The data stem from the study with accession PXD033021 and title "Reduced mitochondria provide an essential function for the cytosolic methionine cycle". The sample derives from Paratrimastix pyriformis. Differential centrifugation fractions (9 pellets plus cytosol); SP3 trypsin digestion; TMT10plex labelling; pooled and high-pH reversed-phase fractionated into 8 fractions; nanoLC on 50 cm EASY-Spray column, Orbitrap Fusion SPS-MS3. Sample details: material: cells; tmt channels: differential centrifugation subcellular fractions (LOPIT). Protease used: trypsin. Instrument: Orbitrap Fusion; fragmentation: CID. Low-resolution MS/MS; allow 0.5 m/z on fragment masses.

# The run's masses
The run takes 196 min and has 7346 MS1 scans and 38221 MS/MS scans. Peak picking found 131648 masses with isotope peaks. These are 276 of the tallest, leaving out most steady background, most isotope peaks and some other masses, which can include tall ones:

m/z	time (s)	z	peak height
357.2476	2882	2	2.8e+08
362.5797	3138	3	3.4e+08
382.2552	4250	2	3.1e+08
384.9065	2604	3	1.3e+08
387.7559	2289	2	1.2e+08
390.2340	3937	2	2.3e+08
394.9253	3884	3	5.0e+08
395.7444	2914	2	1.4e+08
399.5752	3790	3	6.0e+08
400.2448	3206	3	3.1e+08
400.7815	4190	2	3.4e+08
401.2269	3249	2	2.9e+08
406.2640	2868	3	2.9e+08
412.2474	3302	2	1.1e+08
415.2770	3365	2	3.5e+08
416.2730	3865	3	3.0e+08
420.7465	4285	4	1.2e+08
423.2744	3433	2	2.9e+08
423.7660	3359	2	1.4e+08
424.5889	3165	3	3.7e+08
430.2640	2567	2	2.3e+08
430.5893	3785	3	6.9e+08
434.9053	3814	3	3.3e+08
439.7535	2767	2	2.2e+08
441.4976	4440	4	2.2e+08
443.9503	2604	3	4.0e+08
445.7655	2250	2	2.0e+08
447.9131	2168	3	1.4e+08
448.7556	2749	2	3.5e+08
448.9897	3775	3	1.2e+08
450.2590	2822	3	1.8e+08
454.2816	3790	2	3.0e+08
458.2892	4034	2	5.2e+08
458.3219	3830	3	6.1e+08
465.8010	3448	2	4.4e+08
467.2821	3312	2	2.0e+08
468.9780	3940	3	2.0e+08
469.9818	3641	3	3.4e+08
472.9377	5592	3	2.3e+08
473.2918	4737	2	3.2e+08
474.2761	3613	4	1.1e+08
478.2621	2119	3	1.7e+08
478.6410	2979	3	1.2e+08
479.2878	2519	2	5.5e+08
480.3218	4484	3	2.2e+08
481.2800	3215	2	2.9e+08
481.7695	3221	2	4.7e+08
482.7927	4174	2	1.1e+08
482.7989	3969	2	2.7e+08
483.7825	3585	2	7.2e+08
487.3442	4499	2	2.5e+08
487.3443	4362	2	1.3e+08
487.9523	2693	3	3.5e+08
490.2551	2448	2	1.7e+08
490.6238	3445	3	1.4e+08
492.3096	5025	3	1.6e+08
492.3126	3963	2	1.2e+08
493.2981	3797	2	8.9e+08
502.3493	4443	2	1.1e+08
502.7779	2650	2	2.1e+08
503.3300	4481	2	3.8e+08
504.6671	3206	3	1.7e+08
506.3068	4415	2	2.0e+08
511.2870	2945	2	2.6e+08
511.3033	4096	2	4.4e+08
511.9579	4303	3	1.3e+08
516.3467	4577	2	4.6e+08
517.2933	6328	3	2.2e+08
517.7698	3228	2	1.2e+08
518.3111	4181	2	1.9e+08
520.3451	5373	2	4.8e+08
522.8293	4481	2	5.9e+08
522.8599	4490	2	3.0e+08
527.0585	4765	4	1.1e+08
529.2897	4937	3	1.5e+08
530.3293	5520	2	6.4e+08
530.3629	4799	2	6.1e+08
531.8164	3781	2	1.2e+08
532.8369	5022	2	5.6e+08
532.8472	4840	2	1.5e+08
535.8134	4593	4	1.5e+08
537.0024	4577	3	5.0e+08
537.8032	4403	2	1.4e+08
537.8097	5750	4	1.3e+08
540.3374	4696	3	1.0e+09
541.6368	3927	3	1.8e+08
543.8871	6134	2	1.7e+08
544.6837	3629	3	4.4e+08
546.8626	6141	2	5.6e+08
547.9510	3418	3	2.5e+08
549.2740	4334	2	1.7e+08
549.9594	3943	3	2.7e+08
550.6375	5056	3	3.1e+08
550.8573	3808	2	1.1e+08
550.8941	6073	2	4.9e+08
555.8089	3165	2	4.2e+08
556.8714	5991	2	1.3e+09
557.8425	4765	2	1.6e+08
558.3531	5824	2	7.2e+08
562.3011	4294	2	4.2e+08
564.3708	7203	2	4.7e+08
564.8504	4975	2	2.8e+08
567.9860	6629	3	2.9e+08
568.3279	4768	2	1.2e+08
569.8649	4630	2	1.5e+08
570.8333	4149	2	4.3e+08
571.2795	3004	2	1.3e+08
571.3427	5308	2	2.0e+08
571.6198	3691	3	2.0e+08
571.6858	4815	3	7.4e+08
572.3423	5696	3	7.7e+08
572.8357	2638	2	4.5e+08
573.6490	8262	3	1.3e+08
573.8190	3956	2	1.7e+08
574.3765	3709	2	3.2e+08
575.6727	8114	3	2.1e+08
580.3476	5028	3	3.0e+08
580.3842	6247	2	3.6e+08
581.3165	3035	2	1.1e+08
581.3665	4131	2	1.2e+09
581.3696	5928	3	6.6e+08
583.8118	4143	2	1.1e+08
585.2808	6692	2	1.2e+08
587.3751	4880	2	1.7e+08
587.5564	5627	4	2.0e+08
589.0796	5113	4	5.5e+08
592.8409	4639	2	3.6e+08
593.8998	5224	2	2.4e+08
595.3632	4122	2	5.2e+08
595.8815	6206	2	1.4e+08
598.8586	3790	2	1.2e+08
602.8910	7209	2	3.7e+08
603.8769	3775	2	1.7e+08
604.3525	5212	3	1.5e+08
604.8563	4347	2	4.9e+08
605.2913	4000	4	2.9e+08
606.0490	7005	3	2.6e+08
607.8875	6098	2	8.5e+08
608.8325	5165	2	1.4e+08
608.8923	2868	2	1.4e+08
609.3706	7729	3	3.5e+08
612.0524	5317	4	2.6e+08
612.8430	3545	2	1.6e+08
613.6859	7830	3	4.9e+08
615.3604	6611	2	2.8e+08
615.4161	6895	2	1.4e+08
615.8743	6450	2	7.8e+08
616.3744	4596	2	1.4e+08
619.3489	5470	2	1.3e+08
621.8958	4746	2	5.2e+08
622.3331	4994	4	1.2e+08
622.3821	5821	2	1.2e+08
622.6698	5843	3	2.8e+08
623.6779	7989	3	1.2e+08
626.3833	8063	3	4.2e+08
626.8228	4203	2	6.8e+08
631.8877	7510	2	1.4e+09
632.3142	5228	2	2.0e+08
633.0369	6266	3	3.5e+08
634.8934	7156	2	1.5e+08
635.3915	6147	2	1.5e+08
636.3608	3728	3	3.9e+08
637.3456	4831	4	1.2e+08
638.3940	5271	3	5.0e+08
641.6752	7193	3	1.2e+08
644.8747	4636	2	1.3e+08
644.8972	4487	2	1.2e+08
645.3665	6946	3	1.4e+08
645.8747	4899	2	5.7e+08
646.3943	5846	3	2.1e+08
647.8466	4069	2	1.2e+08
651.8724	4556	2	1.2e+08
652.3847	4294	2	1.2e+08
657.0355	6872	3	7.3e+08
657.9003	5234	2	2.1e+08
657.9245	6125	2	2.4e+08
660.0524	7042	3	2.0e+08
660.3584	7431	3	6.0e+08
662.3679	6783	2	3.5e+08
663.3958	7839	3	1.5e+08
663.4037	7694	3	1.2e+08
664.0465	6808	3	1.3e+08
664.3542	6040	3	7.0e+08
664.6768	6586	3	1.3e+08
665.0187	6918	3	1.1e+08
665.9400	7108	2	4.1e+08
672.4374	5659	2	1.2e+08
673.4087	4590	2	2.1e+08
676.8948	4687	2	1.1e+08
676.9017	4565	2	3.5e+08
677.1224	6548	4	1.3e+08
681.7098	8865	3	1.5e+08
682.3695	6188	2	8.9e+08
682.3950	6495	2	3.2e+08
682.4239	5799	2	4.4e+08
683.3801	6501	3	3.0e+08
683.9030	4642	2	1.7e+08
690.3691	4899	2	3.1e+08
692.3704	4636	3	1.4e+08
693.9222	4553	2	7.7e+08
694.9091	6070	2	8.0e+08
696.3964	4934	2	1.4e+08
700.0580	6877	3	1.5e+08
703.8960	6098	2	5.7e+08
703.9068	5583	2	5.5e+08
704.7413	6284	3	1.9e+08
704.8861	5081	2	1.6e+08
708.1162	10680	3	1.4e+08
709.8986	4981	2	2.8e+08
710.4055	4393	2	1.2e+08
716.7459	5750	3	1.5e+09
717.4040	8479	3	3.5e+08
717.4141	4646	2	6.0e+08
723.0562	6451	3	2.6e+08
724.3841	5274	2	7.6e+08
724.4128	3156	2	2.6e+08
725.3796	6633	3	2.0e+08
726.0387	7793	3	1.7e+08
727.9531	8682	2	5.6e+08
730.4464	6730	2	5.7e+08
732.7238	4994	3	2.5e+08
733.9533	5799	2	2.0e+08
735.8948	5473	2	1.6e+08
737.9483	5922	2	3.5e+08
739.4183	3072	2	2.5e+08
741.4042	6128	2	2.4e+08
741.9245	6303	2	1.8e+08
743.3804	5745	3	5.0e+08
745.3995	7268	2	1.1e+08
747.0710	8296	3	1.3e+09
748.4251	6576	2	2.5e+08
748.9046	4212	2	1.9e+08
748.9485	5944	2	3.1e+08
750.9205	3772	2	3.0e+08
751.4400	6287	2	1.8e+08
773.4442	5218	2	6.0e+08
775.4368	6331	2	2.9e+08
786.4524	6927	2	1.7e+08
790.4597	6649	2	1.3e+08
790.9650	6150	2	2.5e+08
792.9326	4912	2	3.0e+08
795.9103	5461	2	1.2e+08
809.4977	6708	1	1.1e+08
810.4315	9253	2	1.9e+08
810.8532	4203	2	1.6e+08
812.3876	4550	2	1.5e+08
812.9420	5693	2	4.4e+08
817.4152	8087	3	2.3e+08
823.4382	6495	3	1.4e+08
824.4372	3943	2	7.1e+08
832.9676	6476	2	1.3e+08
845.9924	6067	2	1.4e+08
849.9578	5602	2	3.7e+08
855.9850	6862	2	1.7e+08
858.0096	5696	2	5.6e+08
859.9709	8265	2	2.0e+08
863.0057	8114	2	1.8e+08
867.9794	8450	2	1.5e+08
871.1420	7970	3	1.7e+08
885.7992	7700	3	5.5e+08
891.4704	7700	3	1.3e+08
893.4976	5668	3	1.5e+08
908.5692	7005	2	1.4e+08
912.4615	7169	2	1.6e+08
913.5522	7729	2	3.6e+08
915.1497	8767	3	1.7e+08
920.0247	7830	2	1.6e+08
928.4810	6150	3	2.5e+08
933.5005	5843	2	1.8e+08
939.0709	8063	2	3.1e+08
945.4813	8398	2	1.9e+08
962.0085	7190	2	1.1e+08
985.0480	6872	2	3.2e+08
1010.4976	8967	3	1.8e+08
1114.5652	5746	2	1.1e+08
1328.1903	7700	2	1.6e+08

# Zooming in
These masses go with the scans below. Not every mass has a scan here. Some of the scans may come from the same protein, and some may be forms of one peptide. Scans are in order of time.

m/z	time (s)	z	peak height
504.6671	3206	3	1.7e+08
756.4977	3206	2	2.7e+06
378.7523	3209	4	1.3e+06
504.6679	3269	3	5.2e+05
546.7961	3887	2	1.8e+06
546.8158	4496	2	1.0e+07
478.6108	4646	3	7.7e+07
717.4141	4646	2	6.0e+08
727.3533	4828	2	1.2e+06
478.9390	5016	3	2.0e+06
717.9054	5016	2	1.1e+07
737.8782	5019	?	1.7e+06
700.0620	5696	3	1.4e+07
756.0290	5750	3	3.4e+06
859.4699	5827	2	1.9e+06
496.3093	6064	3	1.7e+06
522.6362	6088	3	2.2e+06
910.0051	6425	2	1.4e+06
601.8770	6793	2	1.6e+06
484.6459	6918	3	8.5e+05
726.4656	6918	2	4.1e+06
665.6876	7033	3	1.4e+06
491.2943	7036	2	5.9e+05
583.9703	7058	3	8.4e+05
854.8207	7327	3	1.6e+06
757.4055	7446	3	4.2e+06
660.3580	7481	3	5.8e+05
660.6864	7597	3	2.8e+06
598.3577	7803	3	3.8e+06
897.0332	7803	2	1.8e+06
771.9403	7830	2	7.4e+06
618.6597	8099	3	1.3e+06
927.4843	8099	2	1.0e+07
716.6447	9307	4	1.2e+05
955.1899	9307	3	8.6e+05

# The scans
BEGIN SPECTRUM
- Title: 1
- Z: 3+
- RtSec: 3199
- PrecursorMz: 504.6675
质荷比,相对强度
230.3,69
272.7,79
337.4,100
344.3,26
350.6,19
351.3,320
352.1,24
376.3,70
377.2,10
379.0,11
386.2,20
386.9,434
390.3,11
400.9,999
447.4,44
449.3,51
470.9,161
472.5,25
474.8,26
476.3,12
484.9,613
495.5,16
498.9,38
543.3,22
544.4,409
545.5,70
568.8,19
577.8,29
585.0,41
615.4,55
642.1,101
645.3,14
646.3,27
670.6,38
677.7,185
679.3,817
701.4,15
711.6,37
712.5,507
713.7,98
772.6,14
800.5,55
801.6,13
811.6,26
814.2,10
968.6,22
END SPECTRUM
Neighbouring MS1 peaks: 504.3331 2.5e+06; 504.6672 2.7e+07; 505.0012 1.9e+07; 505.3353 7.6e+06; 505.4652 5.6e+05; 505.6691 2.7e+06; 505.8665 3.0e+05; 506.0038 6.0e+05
Interpreted peaks: 376.3: y1 +K(+229.16); 447.4: y2 +A; 544.4: y3 +P; 272.7: y3²⁺; 615.4: y4 +A; 712.5: y5 +P; 811.6: y6 +V; 585.0: y7²⁺ +K(+229.16); 344.3: b1 +(+229.16)-N; 351.3: b2²⁺ +K(+229.16); 800.5: b3 +V; 400.9: b3²⁺; 449.3: b4²⁺ +P; 968.6: b5 +A; 484.9: b5²⁺; 377.2: y1 isotope; 545.5: y3 isotope; 801.6: b3 isotope
Sequences that fit:
1. (+229.16)-NK(+229.16)VPAPAK(+229.16) | firm
Protein: 60S acidic ribosomal protein P0 (PAPYR_723, A0ABQ8UW67)

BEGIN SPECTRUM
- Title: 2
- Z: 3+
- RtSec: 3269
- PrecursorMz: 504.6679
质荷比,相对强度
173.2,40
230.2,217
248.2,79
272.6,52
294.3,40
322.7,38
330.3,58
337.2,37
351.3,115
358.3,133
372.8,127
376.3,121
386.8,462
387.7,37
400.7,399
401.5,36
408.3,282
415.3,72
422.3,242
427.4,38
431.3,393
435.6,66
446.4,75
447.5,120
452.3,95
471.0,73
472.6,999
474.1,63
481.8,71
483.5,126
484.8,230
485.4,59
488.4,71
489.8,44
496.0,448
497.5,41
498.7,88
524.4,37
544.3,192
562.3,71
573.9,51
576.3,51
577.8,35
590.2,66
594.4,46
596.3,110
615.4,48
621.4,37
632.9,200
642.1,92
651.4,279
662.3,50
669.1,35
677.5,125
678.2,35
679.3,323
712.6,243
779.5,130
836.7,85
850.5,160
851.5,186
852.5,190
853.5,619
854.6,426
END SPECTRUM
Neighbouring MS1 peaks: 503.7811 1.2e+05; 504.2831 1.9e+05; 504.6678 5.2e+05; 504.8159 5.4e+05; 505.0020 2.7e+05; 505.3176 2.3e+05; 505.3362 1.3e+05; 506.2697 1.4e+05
The same precursor as scan 1. Shared peaks include that scan's b2²⁺, b3²⁺, b5²⁺, y1, y2, y3, y4 and y5.
Interpreted peaks: 376.3: y1 +K(+229.16); 447.5: y2 +A; 544.3: y3 +P; 615.4: y4 +A; 712.6: y5 +P; 351.3: b2²⁺ +(+229.16)-NK(+229.16); 400.7: b3²⁺ +V; 484.8: b5²⁺ +PA; 358.3: y1-H2O; 498.7: precursor-H2O³⁺
Sequences that fit:
1. (+229.16)-NK(+229.16)VPAPAK(+229.16) | good
Protein: 60S acidic ribosomal protein P0 (PAPYR_723, A0ABQ8UW67)

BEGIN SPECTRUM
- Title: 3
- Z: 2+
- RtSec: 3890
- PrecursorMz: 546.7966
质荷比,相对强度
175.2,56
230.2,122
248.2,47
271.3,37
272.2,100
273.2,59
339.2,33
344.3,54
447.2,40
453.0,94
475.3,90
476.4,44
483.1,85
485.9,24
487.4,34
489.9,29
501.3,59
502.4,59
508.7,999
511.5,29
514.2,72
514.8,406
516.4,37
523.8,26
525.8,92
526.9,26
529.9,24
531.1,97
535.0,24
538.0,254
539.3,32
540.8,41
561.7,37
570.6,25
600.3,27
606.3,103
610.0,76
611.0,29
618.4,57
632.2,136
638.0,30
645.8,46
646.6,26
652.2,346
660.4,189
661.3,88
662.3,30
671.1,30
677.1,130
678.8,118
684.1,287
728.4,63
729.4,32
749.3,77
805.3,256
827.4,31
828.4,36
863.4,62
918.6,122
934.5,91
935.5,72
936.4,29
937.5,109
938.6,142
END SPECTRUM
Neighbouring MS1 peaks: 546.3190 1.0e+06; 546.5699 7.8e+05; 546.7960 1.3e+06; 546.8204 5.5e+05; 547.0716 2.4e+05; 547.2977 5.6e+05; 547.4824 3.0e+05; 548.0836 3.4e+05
Interpreted peaks: 175.2: y1 +R; 487.4: y4 +AQI; 618.4: y5 +M; 749.3: y6 +M; 344.3: b1 +(+229.16)-N; 475.3: b2 +M; 606.3: b3 +M; 677.1: b4 +A; 805.3: b5 +Q; 918.6: b6 +I; 660.4: b4-NH3; 447.2: a2; 538.0: precursor-H2O²⁺; 661.3: b4-NH3 isotope
Sequences that fit:
1. (+229.16)-NMMAQIR | firm
Protein: 60S acidic ribosomal protein P0 (PAPYR_723, A0ABQ8UW67)

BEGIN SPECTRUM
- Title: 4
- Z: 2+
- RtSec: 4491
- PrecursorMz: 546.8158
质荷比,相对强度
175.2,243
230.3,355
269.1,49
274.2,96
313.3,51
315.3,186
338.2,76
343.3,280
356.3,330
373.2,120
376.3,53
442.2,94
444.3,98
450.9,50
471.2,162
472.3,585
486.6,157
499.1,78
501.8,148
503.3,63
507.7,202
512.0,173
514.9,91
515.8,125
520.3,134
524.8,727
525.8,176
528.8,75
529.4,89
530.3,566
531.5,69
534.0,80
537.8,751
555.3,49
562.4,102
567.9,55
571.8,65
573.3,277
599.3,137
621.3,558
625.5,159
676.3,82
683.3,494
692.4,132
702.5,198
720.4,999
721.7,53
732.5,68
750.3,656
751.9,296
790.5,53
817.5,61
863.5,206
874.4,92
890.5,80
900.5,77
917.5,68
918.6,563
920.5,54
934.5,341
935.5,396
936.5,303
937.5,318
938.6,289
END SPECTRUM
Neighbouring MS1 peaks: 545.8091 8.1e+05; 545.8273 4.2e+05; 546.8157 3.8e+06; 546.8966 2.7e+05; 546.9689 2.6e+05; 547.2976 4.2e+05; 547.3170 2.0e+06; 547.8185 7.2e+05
Interpreted peaks: 175.2: y1 +R; 373.2: y3 +PT; 520.3: y4 +F; 621.3: y5 +T; 750.3: y6 +E; 343.3: b1 +(+229.16)-I; 472.3: b2 +E; 573.3: b3 +T; 720.4: b4 +F; 817.5: b5 +P; 918.6: b6 +T; 503.3: y4-NH3; 732.5: y6-H2O; 555.3: b3-H2O; 900.5: b6-H2O; 315.3: a1; 444.3: a2; 692.4: a4; 890.5: a6; 537.8: precursor-H2O²⁺
Sequences that fit:
1. (+229.16)-IETFPTR | firm
Protein: AP-2 complex subunit alpha-1 (PAPYR_3269, A0ABQ8USV9)

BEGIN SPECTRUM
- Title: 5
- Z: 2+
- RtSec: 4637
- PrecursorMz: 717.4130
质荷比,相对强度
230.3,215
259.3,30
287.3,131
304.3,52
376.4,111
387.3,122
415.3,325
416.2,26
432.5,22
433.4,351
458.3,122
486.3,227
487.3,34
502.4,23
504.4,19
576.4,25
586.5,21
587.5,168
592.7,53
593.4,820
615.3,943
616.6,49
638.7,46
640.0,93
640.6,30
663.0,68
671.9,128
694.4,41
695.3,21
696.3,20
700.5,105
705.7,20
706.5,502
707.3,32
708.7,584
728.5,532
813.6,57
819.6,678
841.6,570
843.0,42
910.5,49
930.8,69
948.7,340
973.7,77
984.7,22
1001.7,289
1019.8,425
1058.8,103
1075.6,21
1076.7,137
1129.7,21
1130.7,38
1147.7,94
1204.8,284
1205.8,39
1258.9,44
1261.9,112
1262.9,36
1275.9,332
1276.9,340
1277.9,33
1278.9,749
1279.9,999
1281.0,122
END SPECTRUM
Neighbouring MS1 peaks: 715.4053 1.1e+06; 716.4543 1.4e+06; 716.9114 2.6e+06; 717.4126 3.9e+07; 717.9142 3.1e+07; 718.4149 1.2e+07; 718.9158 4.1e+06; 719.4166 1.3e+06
Interpreted peaks: 376.4: y1 +K(+229.16); 433.4: y2 +G; 593.4: y3 +C(+57.02); 706.5: y4 +L; 819.6: y5 +L; 948.7: y6 +E; 1019.8: y7 +A; 1147.7: y8 +Q; 287.3: b1 +(+229.16)-G; 415.3: b2 +Q; 486.3: b3 +A; 615.3: b4 +E; 728.5: b5 +L; 841.6: b6 +L; 1058.8: b8 +C(+57.02)G; 576.4: y3-NH3; 1129.7: y8-H2O; 1130.7: y8-NH3; 259.3: a1; 387.3: a2; 458.3: a3; 587.5: a4; 700.5: a5; 813.6: a6; 973.7: a7; 1001.7: b7 or y7-H2O; 708.7: precursor-H2O²⁺; 416.2: b2 isotope; 487.3: b3 isotope; 707.3: y4 isotope
Sequences that fit:
1. (+229.16)-GQAELLC(+57.02)GK(+229.16) | firm
Protein: 60S acidic ribosomal protein P0 (PAPYR_723, A0ABQ8UW67)

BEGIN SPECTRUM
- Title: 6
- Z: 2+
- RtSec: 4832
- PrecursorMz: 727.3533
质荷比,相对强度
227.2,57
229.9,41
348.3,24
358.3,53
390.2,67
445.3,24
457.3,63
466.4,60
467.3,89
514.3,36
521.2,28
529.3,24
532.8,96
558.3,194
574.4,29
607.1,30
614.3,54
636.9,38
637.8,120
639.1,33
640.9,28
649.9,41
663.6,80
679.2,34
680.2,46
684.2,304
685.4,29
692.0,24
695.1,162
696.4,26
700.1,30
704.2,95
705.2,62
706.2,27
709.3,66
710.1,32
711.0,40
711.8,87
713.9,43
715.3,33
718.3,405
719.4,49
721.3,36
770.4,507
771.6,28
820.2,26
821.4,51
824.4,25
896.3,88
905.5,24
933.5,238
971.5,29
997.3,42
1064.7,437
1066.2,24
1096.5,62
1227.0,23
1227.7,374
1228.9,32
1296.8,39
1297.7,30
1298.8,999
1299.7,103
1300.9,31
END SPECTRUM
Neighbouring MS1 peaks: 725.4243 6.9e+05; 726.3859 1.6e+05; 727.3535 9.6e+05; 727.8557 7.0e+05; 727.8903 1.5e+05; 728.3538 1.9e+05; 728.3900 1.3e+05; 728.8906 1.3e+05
Interpreted peaks: 227.2: y2 +AH; 390.2: y3 +Y; 521.2: y4 +M; 684.2: y5 +Y; 896.3: y7 +PD; 997.3: y8 +T; 1096.5: y9 +V; 358.3: b1 +(+229.16)-Q; 457.3: b2 +V; 558.3: b3 +T; 770.4: b5 +PD; 933.5: b6 +Y; 1064.7: b7 +M; 1227.7: b8 +Y; 1298.8: b9 +A; 905.5: a6; 718.3: precursor-H2O²⁺; 685.4: y5 isotope; 771.6: b5 isotope; 1228.9: b8 isotope; 1299.7: b9 isotope
Sequences that fit:
1. (+229.16)-QVTPDYMYAH | firm
Protein: AP-2 complex subunit alpha-1 (PAPYR_3269, A0ABQ8USV9)

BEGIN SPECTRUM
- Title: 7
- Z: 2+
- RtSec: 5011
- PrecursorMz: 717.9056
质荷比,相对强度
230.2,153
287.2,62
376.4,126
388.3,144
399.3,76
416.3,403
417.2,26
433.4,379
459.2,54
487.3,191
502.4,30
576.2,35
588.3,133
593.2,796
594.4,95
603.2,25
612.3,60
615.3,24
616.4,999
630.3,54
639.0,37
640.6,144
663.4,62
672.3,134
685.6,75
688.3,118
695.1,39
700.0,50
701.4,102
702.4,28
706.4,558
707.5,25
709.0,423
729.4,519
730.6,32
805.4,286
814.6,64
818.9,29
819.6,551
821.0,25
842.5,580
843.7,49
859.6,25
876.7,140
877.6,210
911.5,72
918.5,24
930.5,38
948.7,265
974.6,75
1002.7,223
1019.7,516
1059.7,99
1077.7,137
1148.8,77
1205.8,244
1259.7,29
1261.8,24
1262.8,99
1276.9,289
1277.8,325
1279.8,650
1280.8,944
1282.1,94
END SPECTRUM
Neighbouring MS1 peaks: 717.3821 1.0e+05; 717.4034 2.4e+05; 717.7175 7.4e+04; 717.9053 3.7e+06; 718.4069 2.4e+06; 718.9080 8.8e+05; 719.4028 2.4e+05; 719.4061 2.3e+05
Against scan 5, the neutral mass is about 0.99 Da heavier. Recurring here: scan 5's b1, y1, y2, y3, y4, y5, y6 and y7.
Interpreted peaks: 376.4: y1 +K(+229.16); 433.4: y2 +G; 593.2: y3 +C(+57.02); 706.4: y4 +L; 819.6: y5 +L; 948.7: y6 +E; 1019.7: y7 +A; 1148.8: y8 +Q(+0.98); 287.2: b1 +(+229.16)-G; 416.3: b2 +Q(+0.98); 487.3: b3 +A; 616.4: b4 +E; 729.4: b5 +L; 842.5: b6 +L; 1059.7: b8 +C(+57.02)G; 576.2: y3-NH3; 930.5: y6-H2O; 399.3: b2-NH3; 388.3: a2; 459.2: a3; 588.3: a4; 701.4: a5; 974.6: a7; 1002.7: b7 or y7-NH3; 709.0: precursor-H2O²⁺; 417.2: b2 isotope; 594.4: y3 isotope; 707.5: y4 isotope; 730.6: b5 isotope
Sequences that fit:
1. (+229.16)-GQ(+0.98)AELLC(+57.02)GK(+229.16) | firm
Protein: 60S acidic ribosomal protein P0 (PAPYR_723, A0ABQ8UW67)

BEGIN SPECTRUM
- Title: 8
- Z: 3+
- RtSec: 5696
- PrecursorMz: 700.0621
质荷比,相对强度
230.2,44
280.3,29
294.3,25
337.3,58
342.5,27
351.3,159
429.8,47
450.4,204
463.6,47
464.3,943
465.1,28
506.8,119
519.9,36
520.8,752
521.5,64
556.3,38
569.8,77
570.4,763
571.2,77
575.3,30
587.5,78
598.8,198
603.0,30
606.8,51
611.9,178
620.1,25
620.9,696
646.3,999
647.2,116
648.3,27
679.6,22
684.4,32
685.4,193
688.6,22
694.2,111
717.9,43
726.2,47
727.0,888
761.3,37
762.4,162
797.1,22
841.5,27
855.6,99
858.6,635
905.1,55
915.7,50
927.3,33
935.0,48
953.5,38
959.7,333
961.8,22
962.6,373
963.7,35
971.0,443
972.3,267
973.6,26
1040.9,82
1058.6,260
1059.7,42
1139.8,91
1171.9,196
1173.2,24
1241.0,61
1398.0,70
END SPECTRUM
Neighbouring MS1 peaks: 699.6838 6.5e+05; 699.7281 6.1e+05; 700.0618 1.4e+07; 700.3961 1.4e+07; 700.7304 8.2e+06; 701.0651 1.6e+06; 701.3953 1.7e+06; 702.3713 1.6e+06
Interpreted peaks: 646.3: y5; 858.6: y7 +PD; 959.7: y8 +T; 1058.6: y9 +V; 1171.9: y10 +I; 1398.0: y12 +PE; 587.5: b1 +(+229.16)-K(+229.16); 351.3: b2²⁺ +N; 464.3: b4²⁺ +PE; 1040.9: b5 +I; 1139.8: b6 +V; 570.4: b6²⁺; 1241.0: b7 +T; 620.9: b7²⁺; 727.0: b9²⁺ +PD; 762.4: b10²⁺ +A; 855.6: b11²⁺ +W; 962.6: b13²⁺ +VD; 841.5: y7-NH3; 520.8: b5²⁺ or y9-H2O²⁺; 694.2: precursor-H2O³⁺; 647.2: y5 isotope; 1059.7: y9 isotope
Sequences that fit:
1. (+229.16)-K(+229.16)NPEIVTPDAWVDR | firm
Protein: AP-2 complex subunit alpha-1 (PAPYR_3269, A0ABQ8USV9)

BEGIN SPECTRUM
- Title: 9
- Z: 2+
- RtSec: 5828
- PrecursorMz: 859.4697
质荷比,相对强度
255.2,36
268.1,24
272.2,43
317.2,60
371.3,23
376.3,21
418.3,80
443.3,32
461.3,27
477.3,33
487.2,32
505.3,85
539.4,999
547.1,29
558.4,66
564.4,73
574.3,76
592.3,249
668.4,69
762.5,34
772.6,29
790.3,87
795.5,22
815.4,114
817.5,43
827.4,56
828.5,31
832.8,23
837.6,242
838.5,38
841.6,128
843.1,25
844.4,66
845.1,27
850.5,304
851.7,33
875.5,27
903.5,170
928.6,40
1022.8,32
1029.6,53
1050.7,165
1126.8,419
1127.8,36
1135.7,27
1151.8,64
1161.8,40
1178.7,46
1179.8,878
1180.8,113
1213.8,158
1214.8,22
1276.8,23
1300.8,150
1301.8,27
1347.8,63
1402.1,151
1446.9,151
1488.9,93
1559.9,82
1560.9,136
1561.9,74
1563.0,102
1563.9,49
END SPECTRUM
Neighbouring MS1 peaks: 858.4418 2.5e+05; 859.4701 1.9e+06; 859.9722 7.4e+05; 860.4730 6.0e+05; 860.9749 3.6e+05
Interpreted peaks: 272.2: y2 +PR; 371.3: y3 +V; 539.4: y5 +PA; 668.4: y6 +E; 815.4: y7 +F; 928.6: y8 +L; 1029.6: y9 +T; 1126.8: y10 +P; 1213.8: y11 +S; 1300.8: y12 +S; 1402.1: y13 +T; 317.2: b1 +(+229.16)-S; 418.3: b2 +T; 505.3: b3 +S; 592.3: b4 +S; 790.3: b6 +PT; 903.5: b7 +L; 1050.7: b8 +F; 1179.8: b9 +E; 1276.8: b10 +P; 1347.8: b11 +A; 1446.9: b12 +V; 255.2: y2-NH3; 487.2: b3-H2O; 574.3: b4-H2O; 772.6: b6-H2O; 1161.8: b9-H2O; 477.3: a3; 564.4: a4; 762.5: a6; 875.5: a7; 1151.8: a9; 850.5: precursor-H2O²⁺; 1127.8: y10 isotope; 1180.8: b9 isotope; 1214.8: y11 isotope; 1301.8: y12 isotope
Sequences that fit:
1. (+229.16)-STSSPTLFEPAVPR | firm
Protein: AP-2 complex subunit alpha-1 (PAPYR_3269, A0ABQ8USV9)

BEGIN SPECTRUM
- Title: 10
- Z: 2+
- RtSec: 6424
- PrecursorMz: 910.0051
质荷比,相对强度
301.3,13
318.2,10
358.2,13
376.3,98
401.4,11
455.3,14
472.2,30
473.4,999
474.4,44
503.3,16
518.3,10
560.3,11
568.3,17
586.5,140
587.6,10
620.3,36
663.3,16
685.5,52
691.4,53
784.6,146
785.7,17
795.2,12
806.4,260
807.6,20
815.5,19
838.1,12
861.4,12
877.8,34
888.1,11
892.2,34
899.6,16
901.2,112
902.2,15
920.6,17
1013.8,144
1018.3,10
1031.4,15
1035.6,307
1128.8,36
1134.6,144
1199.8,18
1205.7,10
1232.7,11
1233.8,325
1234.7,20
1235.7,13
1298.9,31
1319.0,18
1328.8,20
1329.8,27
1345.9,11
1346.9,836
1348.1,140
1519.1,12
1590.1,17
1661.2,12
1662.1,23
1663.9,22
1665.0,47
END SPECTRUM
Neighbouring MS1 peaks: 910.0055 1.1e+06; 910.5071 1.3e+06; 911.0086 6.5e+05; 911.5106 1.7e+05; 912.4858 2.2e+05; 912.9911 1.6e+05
Interpreted peaks: none made
Sequences that fit: unknown

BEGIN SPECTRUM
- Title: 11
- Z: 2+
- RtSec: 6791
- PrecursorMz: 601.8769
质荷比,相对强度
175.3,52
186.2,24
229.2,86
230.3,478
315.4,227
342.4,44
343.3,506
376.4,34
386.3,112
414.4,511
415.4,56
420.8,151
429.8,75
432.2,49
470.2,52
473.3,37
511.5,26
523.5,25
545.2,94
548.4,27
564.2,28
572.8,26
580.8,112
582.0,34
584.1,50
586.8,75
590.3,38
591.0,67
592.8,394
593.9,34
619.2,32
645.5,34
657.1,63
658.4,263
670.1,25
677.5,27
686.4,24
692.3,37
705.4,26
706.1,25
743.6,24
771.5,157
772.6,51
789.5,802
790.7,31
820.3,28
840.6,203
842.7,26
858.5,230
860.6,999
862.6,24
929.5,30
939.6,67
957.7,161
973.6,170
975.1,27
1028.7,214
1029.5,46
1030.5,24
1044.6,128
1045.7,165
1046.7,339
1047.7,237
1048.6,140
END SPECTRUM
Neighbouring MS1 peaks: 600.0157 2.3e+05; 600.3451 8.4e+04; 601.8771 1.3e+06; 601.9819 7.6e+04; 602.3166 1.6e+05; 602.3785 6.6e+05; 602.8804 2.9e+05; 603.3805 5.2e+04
Interpreted peaks: 175.3: y1 +R; 789.5: y7; 860.6: y8 +A; 343.3: b1 +(+229.16)-I; 414.4: b2 +A; 511.5: b3 +P; 658.4: b4 +F; 858.5: b6 +LS; 957.7: b7 +V; 1028.7: b8 +A; 229.2: y2-NH3; 840.6: b6-H2O; 939.6: b7-H2O; 315.4: a1; 386.3: a2; 743.6: a5; 771.5: b5 or y7-H2O; 592.8: precursor-H2O²⁺; 1029.5: b8 isotope
Sequences that fit:
1. (+229.16)-IAPFLSVAR | firm
Protein: Non-specific serine/threonine protein kinase (PAPYR_6853, A0ABQ8UGS5)

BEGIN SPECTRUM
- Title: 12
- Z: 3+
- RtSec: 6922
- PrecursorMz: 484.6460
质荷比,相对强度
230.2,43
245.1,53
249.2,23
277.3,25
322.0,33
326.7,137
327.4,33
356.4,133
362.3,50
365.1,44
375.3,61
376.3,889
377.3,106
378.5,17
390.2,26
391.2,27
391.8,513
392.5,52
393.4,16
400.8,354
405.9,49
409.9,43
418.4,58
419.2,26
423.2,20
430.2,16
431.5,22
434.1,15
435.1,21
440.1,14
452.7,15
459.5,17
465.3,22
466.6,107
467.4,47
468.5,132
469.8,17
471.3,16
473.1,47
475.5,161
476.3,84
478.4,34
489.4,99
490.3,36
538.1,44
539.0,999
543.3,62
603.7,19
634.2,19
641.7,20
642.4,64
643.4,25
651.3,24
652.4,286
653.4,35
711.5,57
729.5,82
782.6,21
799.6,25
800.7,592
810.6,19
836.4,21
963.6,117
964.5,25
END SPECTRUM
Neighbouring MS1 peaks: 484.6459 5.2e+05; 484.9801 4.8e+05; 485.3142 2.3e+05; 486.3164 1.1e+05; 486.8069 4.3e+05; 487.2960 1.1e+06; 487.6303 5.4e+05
Interpreted peaks: 376.3: y1 +K(+229.16); 489.4: y2 +I; 652.4: y3 +Y; 326.7: y3²⁺; 362.3: y4²⁺ +A; 810.6: y5 +S; 405.9: y5²⁺; 543.3: b3 +(+229.16)-SLL; 642.4: b4 +V; 729.5: b5 +S; 800.7: b6 +A; 400.8: b6²⁺; 963.6: b7 +Y; 539.0: b8²⁺ +I; 711.5: b5-H2O; 356.4: b5-H2O²⁺; 391.8: b6-H2O²⁺; 377.3: y1 isotope; 490.3: y2 isotope; 643.4: b4 isotope; 653.4: y3 isotope; 964.5: b7 isotope
Sequences that fit:
1. (+229.16)-SLLVSAYIK(+229.16) | firm
Protein: AP-2 complex subunit alpha-1 (PAPYR_3269, A0ABQ8USV9)

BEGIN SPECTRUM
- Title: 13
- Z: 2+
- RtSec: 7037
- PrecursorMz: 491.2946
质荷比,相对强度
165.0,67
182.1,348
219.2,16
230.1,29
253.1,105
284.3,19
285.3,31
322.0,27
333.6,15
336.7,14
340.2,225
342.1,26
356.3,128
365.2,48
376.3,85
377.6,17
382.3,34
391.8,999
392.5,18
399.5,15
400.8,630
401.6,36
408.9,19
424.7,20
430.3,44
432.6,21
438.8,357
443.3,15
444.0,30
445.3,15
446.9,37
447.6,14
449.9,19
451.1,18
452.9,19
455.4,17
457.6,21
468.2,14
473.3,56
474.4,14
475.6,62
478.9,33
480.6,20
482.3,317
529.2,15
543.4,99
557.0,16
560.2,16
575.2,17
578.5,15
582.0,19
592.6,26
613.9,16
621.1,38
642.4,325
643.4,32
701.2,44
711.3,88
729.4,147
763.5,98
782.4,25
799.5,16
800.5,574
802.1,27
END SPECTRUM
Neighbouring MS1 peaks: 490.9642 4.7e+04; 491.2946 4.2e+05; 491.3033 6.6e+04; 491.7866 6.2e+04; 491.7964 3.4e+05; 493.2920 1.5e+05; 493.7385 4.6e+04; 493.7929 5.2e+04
Compared with scan 12, the neutral mass is about 470.34 Da lighter. Recurring here: scan 12's b3, b4, b5 and b6. Shifted by that mass: that scan's y3 to 182.1 (y1 here), y5 to 340.2 (y3 here).
Interpreted peaks: 182.1: y1 +Y; 253.1: y2 +A; 340.2: y3 +S; 430.3: b2 +(+229.16)-SL; 543.4: b3 +L; 642.4: b4 +V; 729.4: b5 +S; 800.5: b6 +A; 165.0: y1-NH3; 482.3: precursor-H2O²⁺; 643.4: b4 isotope
Sequences that fit:
1. (+229.16)-SLLVSAY | firm
Protein: AP-2 complex subunit alpha-1 (PAPYR_3269, A0ABQ8USV9)

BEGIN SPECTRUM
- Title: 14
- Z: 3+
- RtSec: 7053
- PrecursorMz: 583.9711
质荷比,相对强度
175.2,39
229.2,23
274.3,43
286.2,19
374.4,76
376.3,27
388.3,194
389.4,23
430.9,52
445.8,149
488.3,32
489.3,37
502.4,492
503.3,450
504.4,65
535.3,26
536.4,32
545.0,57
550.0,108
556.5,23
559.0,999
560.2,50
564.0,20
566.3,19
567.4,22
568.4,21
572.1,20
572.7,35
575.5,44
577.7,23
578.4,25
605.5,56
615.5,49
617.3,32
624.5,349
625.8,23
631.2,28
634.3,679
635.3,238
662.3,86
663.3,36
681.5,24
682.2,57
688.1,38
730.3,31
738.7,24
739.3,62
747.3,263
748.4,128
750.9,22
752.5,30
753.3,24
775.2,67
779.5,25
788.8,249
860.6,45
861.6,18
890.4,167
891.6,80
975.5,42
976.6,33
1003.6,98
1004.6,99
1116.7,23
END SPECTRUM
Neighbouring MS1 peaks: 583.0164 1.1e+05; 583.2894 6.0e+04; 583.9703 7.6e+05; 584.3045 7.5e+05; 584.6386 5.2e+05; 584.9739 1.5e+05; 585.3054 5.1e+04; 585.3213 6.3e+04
Interpreted peaks: 274.3: y2 +VR; 503.3: y4 +DN; 634.3: y5 +M; 747.3: y6 +L; 860.6: y7 +L; 975.5: y8 +D; 488.3: y8²⁺; 545.0: y9²⁺ +L; 662.3: b7; 890.4: b9 +LD; 445.8: b9²⁺; 1003.6: b10 +L; 502.4: b10²⁺; 1116.7: b11 +L; 559.0: b11²⁺; 624.5: b12²⁺ +M; 788.8: b15²⁺ +DNV; 617.3: y5-NH3; 550.0: b11-H2O²⁺; 388.3: b8²⁺ or y3; 504.4: y4 isotope; 635.3: y5 isotope; 663.3: b7 isotope; 748.4: y6 isotope; 861.6: y7 isotope; 891.6: b9 isotope
Sequences that fit:
1. HIPDAAGLDLLMDNVR | firm
Protein: 60S acidic ribosomal protein P0 (PAPYR_723, A0ABQ8UW67)

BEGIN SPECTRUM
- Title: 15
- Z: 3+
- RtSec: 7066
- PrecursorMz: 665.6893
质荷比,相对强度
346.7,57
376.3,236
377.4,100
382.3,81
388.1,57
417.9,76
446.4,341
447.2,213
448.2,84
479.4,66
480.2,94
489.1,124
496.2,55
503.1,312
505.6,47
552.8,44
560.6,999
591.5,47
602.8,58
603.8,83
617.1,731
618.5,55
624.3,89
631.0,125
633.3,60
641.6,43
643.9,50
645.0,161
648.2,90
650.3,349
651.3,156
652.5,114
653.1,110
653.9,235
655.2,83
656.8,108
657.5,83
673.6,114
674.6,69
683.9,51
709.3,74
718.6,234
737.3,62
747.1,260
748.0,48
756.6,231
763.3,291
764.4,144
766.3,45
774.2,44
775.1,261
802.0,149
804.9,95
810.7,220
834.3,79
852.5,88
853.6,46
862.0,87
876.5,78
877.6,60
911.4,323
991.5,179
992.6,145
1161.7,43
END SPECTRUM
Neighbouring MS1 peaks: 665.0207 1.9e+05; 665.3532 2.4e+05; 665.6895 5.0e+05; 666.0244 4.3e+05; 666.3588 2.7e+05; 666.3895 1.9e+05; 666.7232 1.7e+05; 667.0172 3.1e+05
Interpreted peaks: 388.1: y3 +NVR; 650.3: y5 +M(+15.99)D; 763.3: y6 +L; 876.5: y7 +L; 991.5: y8 +D; 496.2: y8²⁺; 552.8: y9²⁺ +L; 480.2: b2 +(+229.16)-HI; 346.7: b4²⁺ +PD; 834.3: b6 +AA; 417.9: b6²⁺; 446.4: b7²⁺ +G; 560.6: b9²⁺ +LD; 673.6: b11²⁺ +LL; 747.1: b12²⁺ +M(+15.99); 804.9: b13²⁺ +D; 911.4: b15²⁺ +NV; 633.3: y5-NH3; 852.5: b14-H2O²⁺; 382.3: b5²⁺ or y6²⁺; 503.1: y4 or b8²⁺; 617.1: b10²⁺ or y11²⁺; 651.3: y5 isotope; 764.4: y6 isotope
Sequences that fit:
1. (+229.16)-HIPDAAGLDLLM(+15.99)DNVR | firm
Protein: 60S acidic ribosomal protein P0 (PAPYR_723, A0ABQ8UW67)

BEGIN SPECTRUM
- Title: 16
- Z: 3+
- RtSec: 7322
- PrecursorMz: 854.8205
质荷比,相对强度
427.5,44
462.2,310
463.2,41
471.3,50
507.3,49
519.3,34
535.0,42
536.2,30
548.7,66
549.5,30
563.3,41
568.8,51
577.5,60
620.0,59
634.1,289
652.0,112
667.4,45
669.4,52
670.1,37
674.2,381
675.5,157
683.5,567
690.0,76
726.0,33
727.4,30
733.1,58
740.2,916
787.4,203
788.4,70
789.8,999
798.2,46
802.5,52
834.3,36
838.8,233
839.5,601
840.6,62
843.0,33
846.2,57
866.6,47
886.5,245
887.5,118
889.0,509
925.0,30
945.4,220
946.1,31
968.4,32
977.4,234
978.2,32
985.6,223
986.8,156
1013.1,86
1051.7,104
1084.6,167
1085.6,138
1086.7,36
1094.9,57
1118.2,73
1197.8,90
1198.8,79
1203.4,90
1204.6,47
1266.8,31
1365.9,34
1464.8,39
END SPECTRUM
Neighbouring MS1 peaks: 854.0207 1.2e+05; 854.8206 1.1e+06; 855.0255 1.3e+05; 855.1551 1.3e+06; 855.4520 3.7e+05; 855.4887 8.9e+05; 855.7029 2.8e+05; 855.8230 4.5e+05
Interpreted peaks: 462.2: y4; 674.2: y6 +PD; 787.4: y7 +L; 886.5: y8 +V; 985.6: y9 +V; 1084.6: y10 +V; 1197.8: y11 +I; 471.3: b3 +(+229.16)-VAA; 1266.8: b10; 634.1: b10²⁺; 683.5: b11²⁺ +V; 740.2: b12²⁺ +I; 789.8: b13²⁺ +V; 838.8: b14²⁺ +V; 889.0: b15²⁺ +V; 945.4: b16²⁺ +L; 463.2: y4 isotope; 788.4: y7 isotope; 887.5: y8 isotope; 986.8: y9 isotope; 1085.6: y10 isotope; 1198.8: y11 isotope
Sequences that fit:
1. (+229.16)-VAARPENEGLVIVVVLPDTGER | firm
Protein: Cysteine synthase (PAPYR_5938, A0ABQ8UGJ7)

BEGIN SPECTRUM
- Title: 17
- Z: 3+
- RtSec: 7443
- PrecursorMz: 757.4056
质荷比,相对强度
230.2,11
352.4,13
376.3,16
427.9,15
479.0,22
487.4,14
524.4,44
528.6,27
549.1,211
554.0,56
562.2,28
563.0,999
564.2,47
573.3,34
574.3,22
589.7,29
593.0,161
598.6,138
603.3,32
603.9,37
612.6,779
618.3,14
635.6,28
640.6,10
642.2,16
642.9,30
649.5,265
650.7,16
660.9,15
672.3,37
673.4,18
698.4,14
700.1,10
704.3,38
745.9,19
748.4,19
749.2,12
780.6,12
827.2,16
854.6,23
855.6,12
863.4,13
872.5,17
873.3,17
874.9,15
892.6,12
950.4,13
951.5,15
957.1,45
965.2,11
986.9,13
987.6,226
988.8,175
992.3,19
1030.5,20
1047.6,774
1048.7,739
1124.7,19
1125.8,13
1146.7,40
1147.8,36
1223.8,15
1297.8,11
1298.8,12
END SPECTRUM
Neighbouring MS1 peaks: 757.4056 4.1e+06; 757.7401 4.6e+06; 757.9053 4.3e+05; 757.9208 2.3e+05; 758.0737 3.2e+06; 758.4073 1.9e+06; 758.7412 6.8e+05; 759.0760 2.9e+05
Interpreted peaks: 1047.6: y9; 524.4: y9²⁺; 1146.7: y10 +V; 573.3: b3 +(+229.16)-IMV; 672.3: b4 +V; 987.6: b7 +SID; 563.0: b8²⁺ +H; 612.6: b9²⁺ +V; 704.3: b11²⁺ +PS; 1030.5: y9-NH3; 854.6: b6-H2O; 673.4: b4 isotope; 855.6: b6-H2O isotope; 988.8: b7 isotope; 1147.8: y10 isotope
Sequences that fit:
1. (+229.16)-IMVVSIDHVPSNMMAQIR | firm
Protein: 60S acidic ribosomal protein P0 (PAPYR_723, A0ABQ8UW67)

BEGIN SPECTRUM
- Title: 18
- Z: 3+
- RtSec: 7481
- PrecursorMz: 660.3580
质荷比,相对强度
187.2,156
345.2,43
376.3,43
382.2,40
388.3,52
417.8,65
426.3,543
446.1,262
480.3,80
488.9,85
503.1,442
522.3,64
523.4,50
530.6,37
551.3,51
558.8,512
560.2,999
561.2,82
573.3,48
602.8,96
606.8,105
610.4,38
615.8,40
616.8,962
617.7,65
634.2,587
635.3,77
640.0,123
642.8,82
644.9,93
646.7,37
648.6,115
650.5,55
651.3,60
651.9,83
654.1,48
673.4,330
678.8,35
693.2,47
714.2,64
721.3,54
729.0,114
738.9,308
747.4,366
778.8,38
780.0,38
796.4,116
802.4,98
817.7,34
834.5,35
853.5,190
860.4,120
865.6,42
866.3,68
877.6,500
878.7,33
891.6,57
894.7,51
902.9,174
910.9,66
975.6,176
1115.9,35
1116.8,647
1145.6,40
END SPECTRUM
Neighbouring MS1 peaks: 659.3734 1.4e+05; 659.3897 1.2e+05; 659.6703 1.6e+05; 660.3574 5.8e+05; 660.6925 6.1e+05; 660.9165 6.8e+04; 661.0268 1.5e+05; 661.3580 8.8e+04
Relative to scan 14, this peptide measures about 229.16 Da heavier. Shared peaks include scan 14's y5, y6, y7 and y8. Shifted by that mass, divided by the ion's charge: scan 14's b7 to 891.6, b9²⁺ to 560.2, b10²⁺ to 616.8, b11²⁺ to 673.4, b12²⁺ to 738.9.
Interpreted peaks: 388.3: y3 +NVR; 634.2: y5 +MD; 747.4: y6 +L; 860.4: y7 +L; 975.6: y8 +D; 1145.6: y10 +GL; 573.3: y10²⁺; 480.3: b2 +(+229.16)-HI; 382.2: b5²⁺ +PDA; 834.5: b6 +A; 417.8: b6²⁺; 891.6: b7 +G; 446.1: b7²⁺; 560.2: b9²⁺ +LD; 616.8: b10²⁺ +L; 673.4: b11²⁺ +L; 738.9: b12²⁺ +M; 796.4: b13²⁺ +D; 853.5: b14²⁺ +N; 902.9: b15²⁺ +V; 503.1: y4 or b8²⁺; 635.3: y5 isotope
Sequences that fit:
1. (+229.16)-HIPDAAGLDLLMDNVR | firm
Protein: 60S acidic ribosomal protein P0 (PAPYR_723, A0ABQ8UW67)

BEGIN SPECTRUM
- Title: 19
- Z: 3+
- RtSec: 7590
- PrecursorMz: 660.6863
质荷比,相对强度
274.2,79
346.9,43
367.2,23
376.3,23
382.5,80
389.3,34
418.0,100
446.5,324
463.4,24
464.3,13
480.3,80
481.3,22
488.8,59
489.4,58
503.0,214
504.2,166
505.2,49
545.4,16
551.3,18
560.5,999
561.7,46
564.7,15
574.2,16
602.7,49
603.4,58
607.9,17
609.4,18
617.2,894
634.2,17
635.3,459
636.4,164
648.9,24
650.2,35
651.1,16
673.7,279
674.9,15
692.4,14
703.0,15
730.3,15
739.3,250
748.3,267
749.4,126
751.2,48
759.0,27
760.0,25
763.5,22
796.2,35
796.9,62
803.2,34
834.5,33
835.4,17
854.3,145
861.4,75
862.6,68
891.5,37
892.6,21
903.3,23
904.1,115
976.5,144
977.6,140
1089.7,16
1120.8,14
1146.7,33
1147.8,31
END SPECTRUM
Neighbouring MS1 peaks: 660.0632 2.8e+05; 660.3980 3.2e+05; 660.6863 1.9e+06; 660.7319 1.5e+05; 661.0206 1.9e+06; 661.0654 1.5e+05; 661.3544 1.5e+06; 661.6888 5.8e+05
Relative to scan 18, this peptide measures about 0.98 Da heavier. Shared peaks include that scan's b6, b6²⁺, b7, b7²⁺, b9²⁺, b10²⁺, b11²⁺ and b12²⁺.
Interpreted peaks: 274.2: y2 +VR; 389.3: y3 +N(+0.98); 504.2: y4 +D; 635.3: y5 +M; 748.3: y6 +L; 861.4: y7 +L; 976.5: y8 +D; 488.8: y8²⁺; 1146.7: y10 +GL; 367.2: b1 +(+229.16)-H; 480.3: b2 +I; 692.4: b4 +PD; 346.9: b4²⁺; 763.5: b5 +A; 382.5: b5²⁺; 834.5: b6 +A; 418.0: b6²⁺; 891.5: b7 +G; 446.5: b7²⁺; 503.0: b8²⁺ +L; 560.5: b9²⁺ +D; 617.2: b10²⁺ +L; 673.7: b11²⁺ +L; 739.3: b12²⁺ +M; 854.3: b14²⁺ +DN(+0.98); 481.3: b2 isotope; 505.2: y4 isotope; 636.4: y5 isotope; 749.4: y6 isotope; 835.4: b6 isotope; 892.6: b7 isotope
Sequences that fit:
1. (+229.16)-HIPDAAGLDLLMDN(+0.98)VR | firm
Protein: 60S acidic ribosomal protein P0 (PAPYR_723, A0ABQ8UW67)

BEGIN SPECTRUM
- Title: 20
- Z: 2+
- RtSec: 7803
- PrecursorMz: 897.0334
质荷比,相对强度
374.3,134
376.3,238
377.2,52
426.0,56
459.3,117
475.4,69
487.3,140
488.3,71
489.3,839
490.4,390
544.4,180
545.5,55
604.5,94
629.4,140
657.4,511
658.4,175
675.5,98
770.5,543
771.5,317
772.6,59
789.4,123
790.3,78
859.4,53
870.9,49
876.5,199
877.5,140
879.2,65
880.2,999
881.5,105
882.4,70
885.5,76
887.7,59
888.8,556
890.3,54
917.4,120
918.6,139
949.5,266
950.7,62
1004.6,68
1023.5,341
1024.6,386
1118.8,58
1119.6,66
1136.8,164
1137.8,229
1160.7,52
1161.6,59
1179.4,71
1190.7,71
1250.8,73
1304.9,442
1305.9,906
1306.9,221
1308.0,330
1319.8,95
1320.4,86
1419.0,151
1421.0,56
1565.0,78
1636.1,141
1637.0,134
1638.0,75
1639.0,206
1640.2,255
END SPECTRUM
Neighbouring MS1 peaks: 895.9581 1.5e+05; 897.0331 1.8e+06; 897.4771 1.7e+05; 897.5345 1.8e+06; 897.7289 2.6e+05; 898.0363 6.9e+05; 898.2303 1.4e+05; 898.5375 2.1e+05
Interpreted peaks: 376.3: y1 +K(+229.16); 489.3: y2 +L; 604.5: y3 +D; 675.5: y4 +A; 789.4: y5 +N; 876.5: y6 +S; 1023.5: y7 +F; 1136.8: y8 +I; 374.3: b2 +(+229.16)-GS; 487.3: b3 +I; 544.4: b4 +G; 657.4: b5 +L; 770.5: b6 +I; 917.4: b7 +F; 1004.6: b8 +S; 1304.9: b11 +NAD; 859.4: y6-NH3; 1119.6: y8-NH3; 459.3: a3; 629.4: a5; 1161.6: a10; 377.2: y1 isotope; 545.5: b4 isotope; 658.4: b5 isotope; 771.5: b6 isotope; 790.3: y5 isotope; 877.5: y6 isotope
Sequences that fit:
1. (+229.16)-GSIGLIFSNADLK(+229.16) | firm
Protein: 60S acidic ribosomal protein P0 (PAPYR_723, A0ABQ8UW67)

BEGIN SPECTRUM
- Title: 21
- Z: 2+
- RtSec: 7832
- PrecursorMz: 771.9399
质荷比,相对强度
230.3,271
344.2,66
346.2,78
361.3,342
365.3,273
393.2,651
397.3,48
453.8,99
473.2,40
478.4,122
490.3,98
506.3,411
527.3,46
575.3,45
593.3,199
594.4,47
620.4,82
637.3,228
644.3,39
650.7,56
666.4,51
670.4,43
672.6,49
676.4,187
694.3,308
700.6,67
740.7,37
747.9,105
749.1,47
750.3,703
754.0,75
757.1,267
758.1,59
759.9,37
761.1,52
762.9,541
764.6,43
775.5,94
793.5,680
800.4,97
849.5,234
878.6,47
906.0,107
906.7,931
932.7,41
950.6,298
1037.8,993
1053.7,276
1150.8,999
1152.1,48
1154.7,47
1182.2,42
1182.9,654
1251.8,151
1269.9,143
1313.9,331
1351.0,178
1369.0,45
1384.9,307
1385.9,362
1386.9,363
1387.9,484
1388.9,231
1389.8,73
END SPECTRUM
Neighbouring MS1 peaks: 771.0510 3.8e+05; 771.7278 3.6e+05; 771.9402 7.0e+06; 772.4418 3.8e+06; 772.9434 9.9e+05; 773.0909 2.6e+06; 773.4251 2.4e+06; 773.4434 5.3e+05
Interpreted peaks: 361.3: y3 +SVR; 490.3: y4 +E; 637.3: y5 +F; 750.3: y6 +L; 849.5: y7 +V; 950.6: y8 +T; 1037.8: y9 +S; 1150.8: y10 +L; 393.2: b1 +(+229.16)-Y; 506.3: b2 +L; 593.3: b3 +S; 694.3: b4 +T; 793.5: b5 +V; 906.7: b6 +L; 1053.7: b7 +F; 1182.9: b8 +E; 1269.9: b9 +S; 1369.0: b10 +V; 344.2: y3-NH3; 473.2: y4-NH3; 620.4: y5-NH3; 932.7: y8-H2O; 575.3: b3-H2O; 676.4: b4-H2O; 775.5: b5-H2O; 1251.8: b9-H2O; 1351.0: b10-H2O; 365.3: a1; 478.4: a2; 666.4: a4; 878.6: a6; 1154.7: a8; 762.9: precursor-H2O²⁺; 594.4: b3 isotope
Sequences that fit:
1. (+229.16)-YLSTVLFESVR | firm
Protein: Cysteine synthase (PAPYR_5938, A0ABQ8UGJ7)

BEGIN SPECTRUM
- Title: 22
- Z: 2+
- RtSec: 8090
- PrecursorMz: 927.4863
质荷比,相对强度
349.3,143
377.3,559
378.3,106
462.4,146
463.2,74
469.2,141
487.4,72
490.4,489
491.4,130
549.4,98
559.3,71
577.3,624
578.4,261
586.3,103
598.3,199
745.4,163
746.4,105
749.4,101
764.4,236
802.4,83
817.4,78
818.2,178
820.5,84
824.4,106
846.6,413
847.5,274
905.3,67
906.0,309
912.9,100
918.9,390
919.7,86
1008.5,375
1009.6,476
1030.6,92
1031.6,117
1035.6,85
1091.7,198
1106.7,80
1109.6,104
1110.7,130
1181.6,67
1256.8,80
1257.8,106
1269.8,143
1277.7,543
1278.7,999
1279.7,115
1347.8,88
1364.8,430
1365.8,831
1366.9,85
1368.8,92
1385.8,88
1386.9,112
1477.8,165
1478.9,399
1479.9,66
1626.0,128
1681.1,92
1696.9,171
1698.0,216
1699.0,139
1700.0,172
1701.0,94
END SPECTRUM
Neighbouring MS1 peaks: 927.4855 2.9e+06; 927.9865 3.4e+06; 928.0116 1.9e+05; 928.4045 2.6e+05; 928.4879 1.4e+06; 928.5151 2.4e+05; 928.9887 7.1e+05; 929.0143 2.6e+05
Interpreted peaks: 469.2: y3 +FFR; 598.3: y4 +E; 824.4: y6 +PE; 1008.5: y8 +PS; 1109.6: y9 +T; 1277.7: y11 +PA; 1364.8: y12 +S; 1477.8: y13 +I; 377.3: b1 +(+229.16)-F; 490.4: b2 +I; 577.3: b3 +S; 745.4: b5 +PA; 846.6: b6 +T; 1030.6: b8 +PS; 1256.8: b10 +PE; 1385.8: b11 +E; 1091.7: y9-H2O; 1347.8: y12-NH3; 559.3: b3-H2O; 349.3: a1; 462.4: a2; 549.4: a3; 918.9: precursor-H2O²⁺; 378.3: b1 isotope; 491.4: b2 isotope; 578.4: b3 isotope; 847.5: b6 isotope
Sequences that fit:
1. (+229.16)-FISPATPSPEEFFR | firm
Protein: AP-2 complex subunit alpha-1 (PAPYR_3269, A0ABQ8USV9)

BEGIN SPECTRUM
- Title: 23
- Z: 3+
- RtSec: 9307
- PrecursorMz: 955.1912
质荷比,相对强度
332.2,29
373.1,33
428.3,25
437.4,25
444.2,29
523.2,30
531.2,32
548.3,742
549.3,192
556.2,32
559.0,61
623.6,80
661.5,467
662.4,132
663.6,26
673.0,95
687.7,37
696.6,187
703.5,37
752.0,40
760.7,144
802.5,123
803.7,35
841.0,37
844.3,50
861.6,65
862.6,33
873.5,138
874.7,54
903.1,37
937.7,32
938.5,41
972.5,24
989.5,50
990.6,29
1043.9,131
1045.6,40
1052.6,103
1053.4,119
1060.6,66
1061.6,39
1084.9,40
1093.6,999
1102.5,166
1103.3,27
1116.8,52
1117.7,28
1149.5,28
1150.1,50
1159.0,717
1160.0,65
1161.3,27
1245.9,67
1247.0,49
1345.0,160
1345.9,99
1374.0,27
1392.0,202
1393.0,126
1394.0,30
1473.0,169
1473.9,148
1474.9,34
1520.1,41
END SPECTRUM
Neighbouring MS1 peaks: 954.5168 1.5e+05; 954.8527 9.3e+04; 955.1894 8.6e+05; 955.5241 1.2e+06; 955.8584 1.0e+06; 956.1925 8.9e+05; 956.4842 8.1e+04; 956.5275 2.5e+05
Interpreted peaks: 548.3: y4; 661.5: y5 +L; 861.6: y7 +TV; 1060.6: y9 +AQ; 1392.0: y12 +PYA; 696.6: y12²⁺; 1520.1: y13 +Q; 428.3: b2 +(+229.16)-VV; 703.5: b4 +QF; 802.5: b5 +V; 873.5: b6 +A; 1045.6: b8 +N(+0.98)G; 1116.8: b9 +A; 1245.9: b10 +E; 623.6: b10²⁺; 1345.0: b11 +V; 673.0: b11²⁺; 1473.0: b12 +Q; 1052.6: b18²⁺; 1102.5: b19²⁺ +V; 1159.0: b20²⁺ +L; 1043.9: b18-H2O²⁺; 1093.6: b19-H2O²⁺; 760.7: y6 or y13²⁺; 549.3: y4 isotope; 662.4: y5 isotope; 803.7: b5 isotope; 862.6: y7 isotope; 1061.6: y9 isotope; 1117.7: b9 isotope; 1247.0: b10 isotope; 1345.9: b11 isotope; 1393.0: y12 isotope; 1473.9: b12 isotope
Sequences that fit:
1. (+229.16)-VVQFVAN(+0.98)GAEVQPYAAQTVLPYLR | good
Protein: AP-2 complex subunit alpha-1 (PAPYR_3269, A0ABQ8USV9)

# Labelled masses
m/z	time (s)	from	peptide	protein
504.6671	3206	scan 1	(+229.16)-NK(+229.16)VPAPAK(+229.16)	60S acidic ribosomal protein P0 (A0ABQ8UW67)
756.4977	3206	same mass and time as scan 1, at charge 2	(+229.16)-NK(+229.16)VPAPAK(+229.16)	60S acidic ribosomal protein P0 (A0ABQ8UW67)
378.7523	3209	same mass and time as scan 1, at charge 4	(+229.16)-NK(+229.16)VPAPAK(+229.16)	60S acidic ribosomal protein P0 (A0ABQ8UW67)
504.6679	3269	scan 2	(+229.16)-NK(+229.16)VPAPAK(+229.16)	60S acidic ribosomal protein P0 (A0ABQ8UW67)
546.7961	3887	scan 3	(+229.16)-NMMAQIR	60S acidic ribosomal protein P0 (A0ABQ8UW67)
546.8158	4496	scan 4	(+229.16)-IETFPTR	AP-2 complex subunit alpha-1 (A0ABQ8USV9)
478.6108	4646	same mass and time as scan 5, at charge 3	(+229.16)-GQAELLC(+57.02)GK(+229.16)	60S acidic ribosomal protein P0 (A0ABQ8UW67)
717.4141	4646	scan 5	(+229.16)-GQAELLC(+57.02)GK(+229.16)	60S acidic ribosomal protein P0 (A0ABQ8UW67)
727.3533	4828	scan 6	(+229.16)-QVTPDYMYAH	AP-2 complex subunit alpha-1 (A0ABQ8USV9)
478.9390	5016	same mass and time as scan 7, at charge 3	(+229.16)-GQ(+0.98)AELLC(+57.02)GK(+229.16)	60S acidic ribosomal protein P0 (A0ABQ8UW67)
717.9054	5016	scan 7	(+229.16)-GQ(+0.98)AELLC(+57.02)GK(+229.16)	60S acidic ribosomal protein P0 (A0ABQ8UW67)
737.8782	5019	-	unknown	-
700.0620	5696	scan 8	(+229.16)-K(+229.16)NPEIVTPDAWVDR	AP-2 complex subunit alpha-1 (A0ABQ8USV9)
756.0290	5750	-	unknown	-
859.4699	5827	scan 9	(+229.16)-STSSPTLFEPAVPR	AP-2 complex subunit alpha-1 (A0ABQ8USV9)
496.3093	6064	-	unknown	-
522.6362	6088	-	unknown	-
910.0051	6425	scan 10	unknown	-
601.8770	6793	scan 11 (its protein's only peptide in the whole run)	(+229.16)-IAPFLSVAR	Non-specific serine/threonine protein kinase (A0ABQ8UGS5) (rests on one peptide)
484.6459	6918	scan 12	(+229.16)-SLLVSAYIK(+229.16)	AP-2 complex subunit alpha-1 (A0ABQ8USV9)
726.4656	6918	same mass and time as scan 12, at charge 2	(+229.16)-SLLVSAYIK(+229.16)	AP-2 complex subunit alpha-1 (A0ABQ8USV9)
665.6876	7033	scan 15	(+229.16)-HIPDAAGLDLLM(+15.99)DNVR	60S acidic ribosomal protein P0 (A0ABQ8UW67)
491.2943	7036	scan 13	(+229.16)-SLLVSAY	AP-2 complex subunit alpha-1 (A0ABQ8USV9)
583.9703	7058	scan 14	HIPDAAGLDLLMDNVR	60S acidic ribosomal protein P0 (A0ABQ8UW67)
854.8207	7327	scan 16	(+229.16)-VAARPENEGLVIVVVLPDTGER	Cysteine synthase (A0ABQ8UGJ7)
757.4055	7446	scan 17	(+229.16)-IMVVSIDHVPSNMMAQIR	60S acidic ribosomal protein P0 (A0ABQ8UW67)
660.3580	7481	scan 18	(+229.16)-HIPDAAGLDLLMDNVR	60S acidic ribosomal protein P0 (A0ABQ8UW67)
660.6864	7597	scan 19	(+229.16)-HIPDAAGLDLLMDN(+0.98)VR	60S acidic ribosomal protein P0 (A0ABQ8UW67)
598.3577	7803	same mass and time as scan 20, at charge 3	(+229.16)-GSIGLIFSNADLK(+229.16)	60S acidic ribosomal protein P0 (A0ABQ8UW67)
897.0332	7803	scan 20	(+229.16)-GSIGLIFSNADLK(+229.16)	60S acidic ribosomal protein P0 (A0ABQ8UW67)
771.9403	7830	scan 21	(+229.16)-YLSTVLFESVR	Cysteine synthase (A0ABQ8UGJ7)
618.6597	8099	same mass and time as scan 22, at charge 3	(+229.16)-FISPATPSPEEFFR	AP-2 complex subunit alpha-1 (A0ABQ8USV9)
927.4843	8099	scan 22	(+229.16)-FISPATPSPEEFFR	AP-2 complex subunit alpha-1 (A0ABQ8USV9)
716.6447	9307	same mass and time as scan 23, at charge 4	(+229.16)-VVQFVAN(+0.98)GAEVQPYAAQTVLPYLR	AP-2 complex subunit alpha-1 (A0ABQ8USV9)
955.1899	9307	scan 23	(+229.16)-VVQFVAN(+0.98)GAEVQPYAAQTVLPYLR	AP-2 complex subunit alpha-1 (A0ABQ8USV9)

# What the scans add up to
- Scans 1, 2, 3, 5, 7, 14, 15, 17, 18, 19 and 20: 6 peptides of 60S acidic ribosomal protein P0 (PAPYR_723, A0ABQ8UW67). These scans cover residues 31-48, 53-61, 71-99 and 108-115 of its 313 residues.
- Scans 4, 6, 8, 9, 12, 13, 22 and 23: 8 peptides of AP-2 complex subunit alpha-1 (PAPYR_3269, A0ABQ8USV9). These scans cover residues 174-187, 211-224, 237-246, 453-476, 527-535, 892-905 and 979-985 of its 2134 residues.
- Scans 16 and 21: 2 peptides of Cysteine synthase (PAPYR_5938, A0ABQ8UGJ7). These scans cover residues 368-400 of its 444 residues.